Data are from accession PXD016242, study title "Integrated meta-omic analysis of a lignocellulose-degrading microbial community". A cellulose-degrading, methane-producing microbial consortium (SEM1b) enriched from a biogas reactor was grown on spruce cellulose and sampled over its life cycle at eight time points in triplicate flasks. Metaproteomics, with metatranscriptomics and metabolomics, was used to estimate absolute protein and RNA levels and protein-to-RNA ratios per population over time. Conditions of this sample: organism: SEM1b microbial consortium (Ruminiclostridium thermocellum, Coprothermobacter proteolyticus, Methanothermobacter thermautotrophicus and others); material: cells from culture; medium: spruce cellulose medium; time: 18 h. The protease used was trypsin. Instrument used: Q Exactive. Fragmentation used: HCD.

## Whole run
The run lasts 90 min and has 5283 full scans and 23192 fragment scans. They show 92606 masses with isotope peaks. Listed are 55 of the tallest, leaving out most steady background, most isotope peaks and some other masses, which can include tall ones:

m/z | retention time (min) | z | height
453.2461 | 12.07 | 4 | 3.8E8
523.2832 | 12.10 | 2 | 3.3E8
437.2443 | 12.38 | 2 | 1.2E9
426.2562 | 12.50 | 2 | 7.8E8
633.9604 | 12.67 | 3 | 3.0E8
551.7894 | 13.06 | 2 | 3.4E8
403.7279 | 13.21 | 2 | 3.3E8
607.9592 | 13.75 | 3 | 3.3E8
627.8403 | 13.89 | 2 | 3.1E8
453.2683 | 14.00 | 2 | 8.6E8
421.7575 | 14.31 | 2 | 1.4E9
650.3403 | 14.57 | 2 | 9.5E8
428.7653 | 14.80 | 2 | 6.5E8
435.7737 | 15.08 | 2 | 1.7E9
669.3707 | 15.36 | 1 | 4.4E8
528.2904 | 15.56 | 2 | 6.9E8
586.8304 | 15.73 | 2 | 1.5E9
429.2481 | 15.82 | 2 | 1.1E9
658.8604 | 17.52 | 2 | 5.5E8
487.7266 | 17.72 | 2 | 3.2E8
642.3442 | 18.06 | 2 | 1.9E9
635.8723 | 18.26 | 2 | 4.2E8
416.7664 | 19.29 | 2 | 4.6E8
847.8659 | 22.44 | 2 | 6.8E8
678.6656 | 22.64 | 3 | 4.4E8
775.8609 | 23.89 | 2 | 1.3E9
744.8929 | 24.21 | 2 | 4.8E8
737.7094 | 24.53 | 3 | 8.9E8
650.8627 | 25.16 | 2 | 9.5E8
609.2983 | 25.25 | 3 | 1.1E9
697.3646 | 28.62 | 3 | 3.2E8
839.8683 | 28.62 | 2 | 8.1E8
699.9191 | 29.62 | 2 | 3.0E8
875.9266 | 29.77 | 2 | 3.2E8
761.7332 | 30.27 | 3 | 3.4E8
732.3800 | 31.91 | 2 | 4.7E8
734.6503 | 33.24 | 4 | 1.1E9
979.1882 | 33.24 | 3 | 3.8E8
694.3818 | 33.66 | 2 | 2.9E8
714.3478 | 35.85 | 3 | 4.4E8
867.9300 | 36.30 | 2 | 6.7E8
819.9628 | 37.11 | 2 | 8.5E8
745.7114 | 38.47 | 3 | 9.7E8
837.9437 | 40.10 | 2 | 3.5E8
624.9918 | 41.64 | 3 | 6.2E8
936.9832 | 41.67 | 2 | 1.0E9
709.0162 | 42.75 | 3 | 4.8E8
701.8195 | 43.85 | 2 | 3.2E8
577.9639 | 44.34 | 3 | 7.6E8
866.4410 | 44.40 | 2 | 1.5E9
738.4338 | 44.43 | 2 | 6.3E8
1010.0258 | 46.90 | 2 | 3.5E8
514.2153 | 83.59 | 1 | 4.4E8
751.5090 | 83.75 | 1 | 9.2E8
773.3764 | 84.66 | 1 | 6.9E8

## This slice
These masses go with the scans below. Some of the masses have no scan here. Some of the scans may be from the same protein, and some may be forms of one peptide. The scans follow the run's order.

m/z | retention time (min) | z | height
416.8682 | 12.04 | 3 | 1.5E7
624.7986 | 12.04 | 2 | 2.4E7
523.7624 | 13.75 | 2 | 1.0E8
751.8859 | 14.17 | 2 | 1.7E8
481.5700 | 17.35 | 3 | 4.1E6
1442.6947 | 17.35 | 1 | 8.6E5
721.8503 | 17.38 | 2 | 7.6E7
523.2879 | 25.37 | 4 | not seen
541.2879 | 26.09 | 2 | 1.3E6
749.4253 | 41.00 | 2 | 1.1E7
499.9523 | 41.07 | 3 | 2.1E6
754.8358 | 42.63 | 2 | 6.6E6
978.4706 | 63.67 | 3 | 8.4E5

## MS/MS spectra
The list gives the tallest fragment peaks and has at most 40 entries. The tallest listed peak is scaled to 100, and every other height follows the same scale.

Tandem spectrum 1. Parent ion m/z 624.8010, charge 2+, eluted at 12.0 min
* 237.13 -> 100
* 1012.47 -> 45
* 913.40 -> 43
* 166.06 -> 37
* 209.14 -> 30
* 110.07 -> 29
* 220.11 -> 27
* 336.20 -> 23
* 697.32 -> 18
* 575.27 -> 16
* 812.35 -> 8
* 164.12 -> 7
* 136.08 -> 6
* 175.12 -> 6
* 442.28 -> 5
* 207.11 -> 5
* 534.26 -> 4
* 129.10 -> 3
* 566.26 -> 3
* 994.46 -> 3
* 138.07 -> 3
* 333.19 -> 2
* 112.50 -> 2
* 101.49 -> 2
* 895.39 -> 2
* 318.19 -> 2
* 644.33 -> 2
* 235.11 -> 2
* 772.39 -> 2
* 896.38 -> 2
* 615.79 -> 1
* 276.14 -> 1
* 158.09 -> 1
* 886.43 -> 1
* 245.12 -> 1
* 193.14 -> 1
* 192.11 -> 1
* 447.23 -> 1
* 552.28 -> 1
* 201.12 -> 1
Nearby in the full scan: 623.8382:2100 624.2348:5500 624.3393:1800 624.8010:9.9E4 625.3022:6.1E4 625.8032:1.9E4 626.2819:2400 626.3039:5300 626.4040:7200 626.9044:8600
Peak annotations: b2 237.13 | y9 1012.47 | y8 913.40 | a2 209.14 | imm(H) 110.07 | b3 336.20 | y6 697.32 | y10++ 575.27 | y7 812.35 | imm(Y) 136.08 | y1 175.12 | y5 534.26 | y10-H2O++ 566.26 | y9-H2O 994.46 | y3 333.19 | y8-H2O 895.39 | b3-H2O 318.19 | precursor-H2O++ 615.79 | y1-NH3 158.09 | y2-NH3 245.12 | y4 447.23 | b5 552.28 | internal VT 201.12
Peptide candidates: {"VHVTDYSNASR": "confident, 99%"}
Source protein: Glycerol kinase (glpK, F4LVR2, Tepidanaerobacter acetatoxydans)

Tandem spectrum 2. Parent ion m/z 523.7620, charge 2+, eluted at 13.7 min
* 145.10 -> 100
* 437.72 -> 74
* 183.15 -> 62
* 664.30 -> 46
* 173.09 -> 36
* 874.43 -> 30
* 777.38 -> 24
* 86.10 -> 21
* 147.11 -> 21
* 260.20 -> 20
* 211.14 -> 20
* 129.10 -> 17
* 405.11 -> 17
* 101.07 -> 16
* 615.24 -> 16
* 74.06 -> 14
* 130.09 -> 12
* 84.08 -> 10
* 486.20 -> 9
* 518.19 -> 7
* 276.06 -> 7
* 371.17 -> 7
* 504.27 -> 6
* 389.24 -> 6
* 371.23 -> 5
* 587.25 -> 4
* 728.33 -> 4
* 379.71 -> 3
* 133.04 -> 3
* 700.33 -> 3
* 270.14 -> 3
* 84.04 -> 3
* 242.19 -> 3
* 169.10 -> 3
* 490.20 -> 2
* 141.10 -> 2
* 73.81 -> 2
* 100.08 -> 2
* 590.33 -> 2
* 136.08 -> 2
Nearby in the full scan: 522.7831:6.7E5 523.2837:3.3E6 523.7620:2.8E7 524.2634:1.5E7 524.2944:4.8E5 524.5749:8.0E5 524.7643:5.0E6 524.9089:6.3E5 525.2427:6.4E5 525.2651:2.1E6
Peak annotations: none made
Peptide candidates: unidentified

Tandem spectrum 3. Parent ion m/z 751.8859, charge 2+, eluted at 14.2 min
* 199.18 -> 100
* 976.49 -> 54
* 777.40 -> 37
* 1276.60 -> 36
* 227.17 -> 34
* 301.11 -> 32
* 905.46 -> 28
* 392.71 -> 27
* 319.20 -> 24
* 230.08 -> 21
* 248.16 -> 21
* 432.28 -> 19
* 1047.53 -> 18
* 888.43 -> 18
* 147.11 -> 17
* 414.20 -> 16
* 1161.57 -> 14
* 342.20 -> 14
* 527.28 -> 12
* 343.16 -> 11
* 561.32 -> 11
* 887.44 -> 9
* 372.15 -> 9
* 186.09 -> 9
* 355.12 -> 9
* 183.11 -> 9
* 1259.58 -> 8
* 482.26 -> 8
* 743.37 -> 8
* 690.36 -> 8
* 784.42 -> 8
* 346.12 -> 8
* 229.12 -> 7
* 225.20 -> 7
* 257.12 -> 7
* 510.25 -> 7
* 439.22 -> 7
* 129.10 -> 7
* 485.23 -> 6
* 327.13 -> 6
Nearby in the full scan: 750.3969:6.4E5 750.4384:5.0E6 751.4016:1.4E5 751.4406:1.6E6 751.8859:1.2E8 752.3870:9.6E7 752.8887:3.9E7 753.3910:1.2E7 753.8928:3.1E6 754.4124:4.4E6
Peak annotations: none made
Peptide candidates: no confident match

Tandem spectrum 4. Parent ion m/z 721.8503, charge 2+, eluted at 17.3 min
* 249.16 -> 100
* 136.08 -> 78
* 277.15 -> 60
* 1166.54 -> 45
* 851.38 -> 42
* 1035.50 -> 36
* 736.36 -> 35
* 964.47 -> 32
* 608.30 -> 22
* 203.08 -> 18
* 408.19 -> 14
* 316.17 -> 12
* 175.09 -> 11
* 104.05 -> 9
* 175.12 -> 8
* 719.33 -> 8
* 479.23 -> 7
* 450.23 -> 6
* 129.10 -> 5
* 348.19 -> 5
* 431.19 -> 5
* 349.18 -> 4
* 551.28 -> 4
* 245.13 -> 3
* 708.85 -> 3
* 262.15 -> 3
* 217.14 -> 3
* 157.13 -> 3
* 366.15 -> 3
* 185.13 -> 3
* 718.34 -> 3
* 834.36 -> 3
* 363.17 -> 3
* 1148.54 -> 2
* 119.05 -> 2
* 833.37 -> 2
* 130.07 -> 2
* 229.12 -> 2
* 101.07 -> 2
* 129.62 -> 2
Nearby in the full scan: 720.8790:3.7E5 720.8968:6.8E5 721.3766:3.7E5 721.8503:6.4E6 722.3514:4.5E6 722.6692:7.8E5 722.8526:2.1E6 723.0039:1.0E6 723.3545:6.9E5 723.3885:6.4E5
Peak annotations: a2 249.16 | imm(Y) 136.08 | b2 277.15 | y11 1166.54 | y8 851.38 | y10 1035.50 | y7 736.36 | y9 964.47 | y6 608.30 | internal MA 203.08 | b3 408.19 | internal IMA 316.17 | internal MA-CO 175.09 | imm(M) 104.05 | y1 175.12 | y7-NH3 719.33 | b4 479.23 | y4 450.23 | internal MALD 431.19 | y3 349.18 | y5 551.28 | internal IM 245.13 | y2 262.15 | internal IM-CO 217.14 | internal AL-CO 157.13 | internal AL 185.13 | y7-H2O 718.34 | y8-NH3 834.36 | y11-H2O 1148.54 | y8-H2O 833.37 | internal LD 229.12 | imm(Q) 101.07
Peptide candidates: {"YIMALDQGTTSSR": "confident, 99%"}
Source protein: Glycerol kinase (glpK, F4LVR2, Tepidanaerobacter acetatoxydans)

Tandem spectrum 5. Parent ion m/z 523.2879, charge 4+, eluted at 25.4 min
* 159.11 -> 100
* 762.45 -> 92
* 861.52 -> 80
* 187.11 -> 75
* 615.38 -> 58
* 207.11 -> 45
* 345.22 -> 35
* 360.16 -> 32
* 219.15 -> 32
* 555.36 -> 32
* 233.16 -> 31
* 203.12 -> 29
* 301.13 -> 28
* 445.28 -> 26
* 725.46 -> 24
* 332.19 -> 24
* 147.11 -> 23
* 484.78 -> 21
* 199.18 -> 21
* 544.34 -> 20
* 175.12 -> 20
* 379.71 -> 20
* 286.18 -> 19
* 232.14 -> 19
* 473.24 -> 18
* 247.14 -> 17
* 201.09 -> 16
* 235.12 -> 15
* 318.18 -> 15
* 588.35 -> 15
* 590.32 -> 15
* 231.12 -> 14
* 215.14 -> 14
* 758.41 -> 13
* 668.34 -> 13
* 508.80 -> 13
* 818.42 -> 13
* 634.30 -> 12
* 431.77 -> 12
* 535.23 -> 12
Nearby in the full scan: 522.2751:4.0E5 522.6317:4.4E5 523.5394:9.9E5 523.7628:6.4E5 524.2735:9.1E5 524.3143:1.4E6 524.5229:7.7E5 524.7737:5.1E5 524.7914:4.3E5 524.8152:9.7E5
Peak annotations: a2 207.11 | y3 345.22 | y5 555.36 | y7 725.46 | y1 175.12 | y2 232.14 | y10++ 508.80 | b5 634.30 | y8++ 431.77 | b4 535.23
Peptide candidates: {"SFYHVVNNLGPHGLPLIGR": "confident, 99%"}
Source protein: Glycosyltransferase 36 (Cthe_0275, A3DC35, Acetivibrio thermocellus)

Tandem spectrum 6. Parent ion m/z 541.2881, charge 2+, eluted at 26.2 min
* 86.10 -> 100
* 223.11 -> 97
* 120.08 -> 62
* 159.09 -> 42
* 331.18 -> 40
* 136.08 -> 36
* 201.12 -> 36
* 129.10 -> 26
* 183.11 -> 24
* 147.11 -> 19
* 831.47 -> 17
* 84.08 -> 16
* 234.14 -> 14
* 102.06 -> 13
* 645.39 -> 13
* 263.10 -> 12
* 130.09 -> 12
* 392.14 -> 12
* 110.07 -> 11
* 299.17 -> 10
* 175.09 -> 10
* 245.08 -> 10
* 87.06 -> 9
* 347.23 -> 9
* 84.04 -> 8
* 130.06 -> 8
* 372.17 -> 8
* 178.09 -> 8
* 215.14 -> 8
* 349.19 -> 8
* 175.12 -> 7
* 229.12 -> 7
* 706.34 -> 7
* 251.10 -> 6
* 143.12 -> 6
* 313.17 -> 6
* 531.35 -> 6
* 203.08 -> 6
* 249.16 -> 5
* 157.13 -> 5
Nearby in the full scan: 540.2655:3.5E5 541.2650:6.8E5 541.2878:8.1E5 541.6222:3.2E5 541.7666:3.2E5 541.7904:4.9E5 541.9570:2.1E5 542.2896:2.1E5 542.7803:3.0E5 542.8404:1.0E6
Peak annotations: imm(L/I) 86.10 | a2 223.11 | imm(W) 159.09 | imm(Y) 136.08 | internal LS 201.12 | y1-H2O 129.10 | internal LS-H2O 183.11 | y1 147.11 | y7 831.47 | imm(K-NH3) 84.08 | y2 234.14 | y6 645.39 | y1-NH3 130.09 | internal NAL 299.17 | imm(N) 87.06 | y3 347.23 | internal WNA 372.17 | b2 251.10 | y5 531.35
Peptide candidates: {"SYWNALLSK": "confident, 99%"}
Source protein: Glycosyltransferase 36 (Cthe_0275, A3DC35, Acetivibrio thermocellus)

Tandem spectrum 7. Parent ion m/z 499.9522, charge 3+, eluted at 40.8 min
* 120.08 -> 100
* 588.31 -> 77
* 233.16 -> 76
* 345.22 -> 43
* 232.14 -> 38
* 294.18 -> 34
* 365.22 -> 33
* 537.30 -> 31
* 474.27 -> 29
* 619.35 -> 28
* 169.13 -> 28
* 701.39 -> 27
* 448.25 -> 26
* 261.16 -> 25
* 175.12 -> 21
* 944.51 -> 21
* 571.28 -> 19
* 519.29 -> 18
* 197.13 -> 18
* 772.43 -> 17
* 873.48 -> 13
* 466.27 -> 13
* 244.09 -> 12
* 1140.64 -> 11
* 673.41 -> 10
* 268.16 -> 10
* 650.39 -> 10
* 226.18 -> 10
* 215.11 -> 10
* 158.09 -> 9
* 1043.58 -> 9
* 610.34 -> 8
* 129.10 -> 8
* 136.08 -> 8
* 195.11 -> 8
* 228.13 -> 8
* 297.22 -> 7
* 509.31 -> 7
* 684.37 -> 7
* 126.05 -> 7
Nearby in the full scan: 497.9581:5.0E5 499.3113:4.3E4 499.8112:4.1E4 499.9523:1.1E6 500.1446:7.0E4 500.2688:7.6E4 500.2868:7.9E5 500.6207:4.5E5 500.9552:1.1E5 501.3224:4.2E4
Peak annotations: imm(F) 120.08 | y5 588.31 | a2 233.16 | y3 345.22 | y2 232.14 | internal PPV 294.18 | internal PPVA 365.22 | internal PPVATA 537.30 | y4 474.27 | y12++ 619.35 | internal PV-CO 169.13 | y6 701.39 | b2 261.16 | y1 175.12 | y9 944.51 | y5-NH3 571.28 | internal PV 197.13 | y7 772.43 | y8 873.48 | internal PPVAT 466.27 | internal NE 244.09 | y11 1140.64 | internal PVA 268.16 | y2-NH3 215.11 | y1-NH3 158.09 | y10 1043.58 | y12-H2O++ 610.34 | internal PP 195.11 | internal LN 228.13 | y6-NH3 684.37
Peptide candidates: {"LFPPVATALNEIGR": "confident, 99%"}
Source protein: Flavorubredoxin (SAMN05660923_02885, A0A1H3EFA0, Tepidimicrobium xylanilyticum)

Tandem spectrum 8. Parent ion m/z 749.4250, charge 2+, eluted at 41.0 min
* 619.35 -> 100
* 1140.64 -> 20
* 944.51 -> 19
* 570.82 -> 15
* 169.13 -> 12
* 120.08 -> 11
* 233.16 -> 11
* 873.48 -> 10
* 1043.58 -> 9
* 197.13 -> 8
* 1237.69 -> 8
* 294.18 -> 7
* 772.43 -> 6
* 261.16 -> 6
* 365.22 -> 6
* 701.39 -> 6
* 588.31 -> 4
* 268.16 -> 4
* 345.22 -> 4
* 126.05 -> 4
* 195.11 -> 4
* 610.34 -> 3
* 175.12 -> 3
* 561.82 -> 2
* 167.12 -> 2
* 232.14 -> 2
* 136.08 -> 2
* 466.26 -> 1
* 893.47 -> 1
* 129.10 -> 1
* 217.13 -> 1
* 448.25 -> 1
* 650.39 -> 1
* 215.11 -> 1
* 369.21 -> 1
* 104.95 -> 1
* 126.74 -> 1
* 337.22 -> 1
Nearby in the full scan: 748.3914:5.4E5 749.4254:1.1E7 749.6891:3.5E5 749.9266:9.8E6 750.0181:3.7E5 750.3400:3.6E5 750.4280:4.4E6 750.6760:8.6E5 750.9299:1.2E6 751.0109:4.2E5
Same neutral mass as scan 7, at another charge and at about the same time. The peaks in common include that scan's y5, y6, y7, y8, y9, y10, y11 and y12++.
Peak annotations: y12++ 619.35 | y11 1140.64 | y9 944.51 | y11++ 570.82 | internal PV-CO 169.13 | imm(F) 120.08 | a2 233.16 | y8 873.48 | y10 1043.58 | internal PV 197.13 | y12 1237.69 | internal PPV 294.18 | y7 772.43 | b2 261.16 | internal PPVA 365.22 | y6 701.39 | y5 588.31 | internal PVA 268.16 | y3 345.22 | internal PP 195.11 | y12-H2O++ 610.34 | y1 175.12 | y11-H2O++ 561.82 | internal PP-CO 167.12 | y2 232.14 | internal PPVAT 466.26 | y2-NH3 215.11 | internal PVAT 369.21
Peptide candidates: {"LFPPVATALNEIGR": "confident, 99%"}
Source protein: Flavorubredoxin (SAMN05660923_02885, A0A1H3EFA0, Tepidimicrobium xylanilyticum)

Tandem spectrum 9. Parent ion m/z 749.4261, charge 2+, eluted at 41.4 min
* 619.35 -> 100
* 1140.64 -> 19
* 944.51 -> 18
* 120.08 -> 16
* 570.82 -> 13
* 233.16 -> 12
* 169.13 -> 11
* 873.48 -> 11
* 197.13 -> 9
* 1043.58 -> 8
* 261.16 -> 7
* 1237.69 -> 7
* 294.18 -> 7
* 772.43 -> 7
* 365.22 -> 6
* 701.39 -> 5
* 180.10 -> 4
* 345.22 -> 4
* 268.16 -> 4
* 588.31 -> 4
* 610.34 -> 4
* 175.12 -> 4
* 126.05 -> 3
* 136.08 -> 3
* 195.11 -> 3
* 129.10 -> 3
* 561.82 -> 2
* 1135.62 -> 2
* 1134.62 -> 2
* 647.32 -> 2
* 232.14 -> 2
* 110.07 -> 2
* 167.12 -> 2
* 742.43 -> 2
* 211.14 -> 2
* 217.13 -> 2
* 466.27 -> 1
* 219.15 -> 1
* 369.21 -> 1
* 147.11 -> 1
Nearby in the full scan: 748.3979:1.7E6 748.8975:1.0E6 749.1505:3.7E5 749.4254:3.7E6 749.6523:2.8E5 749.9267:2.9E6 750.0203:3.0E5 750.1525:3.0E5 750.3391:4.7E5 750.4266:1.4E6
Same precursor as scan 8 and at about the same time. The peaks in common include that scan's y7, y8, y9, y10, y11, y11++, y12 and y12++.
Peak annotations: y12++ 619.35 | y11 1140.64 | y9 944.51 | imm(F) 120.08 | y11++ 570.82 | a2 233.16 | internal PV-CO 169.13 | y8 873.48 | internal PV 197.13 | y10 1043.58 | b2 261.16 | y12 1237.69 | internal PPV 294.18 | y7 772.43 | internal PPVA 365.22 | y6 701.39 | y3 345.22 | internal PVA 268.16 | y5 588.31 | y12-H2O++ 610.34 | y1 175.12 | internal PP 195.11 | y11-H2O++ 561.82 | y2 232.14 | internal PP-CO 167.12 | internal PPVAT 466.27 | internal PVAT 369.21
Peptide candidates: {"LFPPVATALNEIGR": "confident, 99%"}
Source protein: Flavorubredoxin (SAMN05660923_02885, A0A1H3EFA0, Tepidimicrobium xylanilyticum)

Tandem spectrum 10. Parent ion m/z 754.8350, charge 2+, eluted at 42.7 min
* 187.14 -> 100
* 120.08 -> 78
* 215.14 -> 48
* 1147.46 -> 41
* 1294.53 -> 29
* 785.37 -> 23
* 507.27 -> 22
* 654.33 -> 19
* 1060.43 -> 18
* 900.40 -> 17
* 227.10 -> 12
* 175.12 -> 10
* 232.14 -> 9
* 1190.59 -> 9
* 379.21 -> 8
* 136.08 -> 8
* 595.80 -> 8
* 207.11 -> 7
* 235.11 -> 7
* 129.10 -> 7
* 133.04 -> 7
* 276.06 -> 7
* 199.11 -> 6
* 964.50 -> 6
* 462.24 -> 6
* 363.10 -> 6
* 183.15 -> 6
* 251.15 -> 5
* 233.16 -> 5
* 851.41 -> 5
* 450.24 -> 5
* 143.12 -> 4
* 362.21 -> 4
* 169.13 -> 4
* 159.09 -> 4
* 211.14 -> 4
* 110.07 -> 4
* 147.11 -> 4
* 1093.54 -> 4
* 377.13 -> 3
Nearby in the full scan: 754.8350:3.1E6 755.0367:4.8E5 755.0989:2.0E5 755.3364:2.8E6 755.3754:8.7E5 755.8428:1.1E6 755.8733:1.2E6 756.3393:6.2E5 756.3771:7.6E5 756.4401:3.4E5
Peak annotations: a2 187.14 | imm(F) 120.08 | b2 215.14 | y10 1147.46 | y11 1294.53 | y7 785.37 | y5 507.27 | y6 654.33 | y9 1060.43 | y8 900.40 | y1 175.12 | y2 232.14 | y3 379.21 | internal FS-CO 207.11 | internal FS 235.11 | imm(C(cam)) 133.04 | internal C[Carbamidomethyl]D 276.06 | internal SC[Carbamidomethyl]D 363.10 | y4 450.24 | b3 362.21
Peptide candidates: {"TLFSC[Carbamidomethyl]DMFGAFGR": "confident, 99%"}
Source protein: Flavorubredoxin (SAMN05660923_02885, A0A1H3EFA0, Tepidimicrobium xylanilyticum)

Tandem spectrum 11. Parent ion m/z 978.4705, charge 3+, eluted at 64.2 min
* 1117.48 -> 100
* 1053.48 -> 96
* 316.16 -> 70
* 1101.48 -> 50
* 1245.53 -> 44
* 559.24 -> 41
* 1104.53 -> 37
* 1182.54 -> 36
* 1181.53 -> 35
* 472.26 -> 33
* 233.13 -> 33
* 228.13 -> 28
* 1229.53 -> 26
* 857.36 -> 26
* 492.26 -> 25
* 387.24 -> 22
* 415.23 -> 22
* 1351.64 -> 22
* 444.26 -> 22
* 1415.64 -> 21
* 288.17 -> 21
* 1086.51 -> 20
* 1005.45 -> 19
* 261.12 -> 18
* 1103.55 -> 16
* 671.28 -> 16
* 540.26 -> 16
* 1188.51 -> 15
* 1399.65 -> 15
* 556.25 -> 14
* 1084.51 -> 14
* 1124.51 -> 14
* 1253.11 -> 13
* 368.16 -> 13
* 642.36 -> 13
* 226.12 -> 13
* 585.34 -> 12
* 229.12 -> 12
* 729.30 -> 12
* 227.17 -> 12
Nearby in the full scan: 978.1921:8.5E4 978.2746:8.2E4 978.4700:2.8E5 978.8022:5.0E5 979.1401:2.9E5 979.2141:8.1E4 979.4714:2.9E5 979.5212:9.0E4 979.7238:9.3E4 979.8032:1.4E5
Peak annotations: y8 1117.48 | y8-CH4SO 1053.48 | internal PAF 316.16 | y10 1245.53 | y8++ 559.24 | b10 1104.53 | y10-CH4SO 13C 1182.54 | y10-CH4SO 1181.53 | internal PAFVG 472.26 | internal GLG 228.13 | y6 857.36 | y4-CH4SO 492.26 | internal VPAF 415.23 | y12-CH4SO 1351.64 | y12 1415.64 | b10-H2O 1086.51 | b9 1005.45 | y5 671.28 | y9 1188.51 | y4 556.25 | y9-CH4SO 1124.51 | internal GAP 226.12 | internal PAFVGL 585.34 | b2 229.12 | b7 729.30
Peptide candidates: {"VEDNN[Deamidated]GVYLVPAFVGLGAPYWDM[Oxidation]YAR": "leaning, 75%", "VEDN[Deamidated]NGVYLVPAFVGLGAPYWDM[Oxidation]YAR": "doubtful, 15%"}
Source protein: Glycerol kinase (glpK, F4LVR2, Tepidanaerobacter acetatoxydans)

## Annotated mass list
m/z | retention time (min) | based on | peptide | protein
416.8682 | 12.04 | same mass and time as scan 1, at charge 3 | VHVTDYSNASR | glpK
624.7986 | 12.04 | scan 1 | VHVTDYSNASR | glpK
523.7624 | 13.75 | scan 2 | unknown | -
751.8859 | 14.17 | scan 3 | unknown | -
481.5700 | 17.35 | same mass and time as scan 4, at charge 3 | YIMALDQGTTSSR | glpK
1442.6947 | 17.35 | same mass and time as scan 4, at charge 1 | YIMALDQGTTSSR | glpK
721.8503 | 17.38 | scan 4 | YIMALDQGTTSSR | glpK
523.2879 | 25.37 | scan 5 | SFYHVVNNLGPHGLPLIGR | Glycosyltransferase 36 (A3DC35)
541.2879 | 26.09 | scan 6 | SYWNALLSK | Glycosyltransferase 36 (A3DC35)
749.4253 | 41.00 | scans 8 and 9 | LFPPVATALNEIGR | Flavorubredoxin (A0A1H3EFA0)
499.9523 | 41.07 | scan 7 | LFPPVATALNEIGR | Flavorubredoxin (A0A1H3EFA0)
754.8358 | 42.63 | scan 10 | TLFSC[Carbamidomethyl]DMFGAFGR | Flavorubredoxin (A0A1H3EFA0)
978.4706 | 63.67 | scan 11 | VEDNN[Deamidated]GVYLVPAFVGLGAPYWDM[Oxidation]YAR (site uncertain) | glpK

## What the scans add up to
- Scans 1, 4 and 11: 3 peptides of Glycerol kinase (glpK, F4LVR2, Tepidanaerobacter acetatoxydans). These scans cover residues 4-16, 177-187 and 334-359 of its 497 residues.
- Scans 5 and 6: 2 peptides of Glycosyltransferase 36 (Cthe_0275, A3DC35, Acetivibrio thermocellus). These scans cover residues 306-314 and 460-478 of its 811 residues.
- Scans 7, 8, 9 and 10: 2 peptides of Flavorubredoxin (SAMN05660923_02885, A0A1H3EFA0, Tepidimicrobium xylanilyticum). These scans cover residues 161-173 and 322-335 of its 407 residues.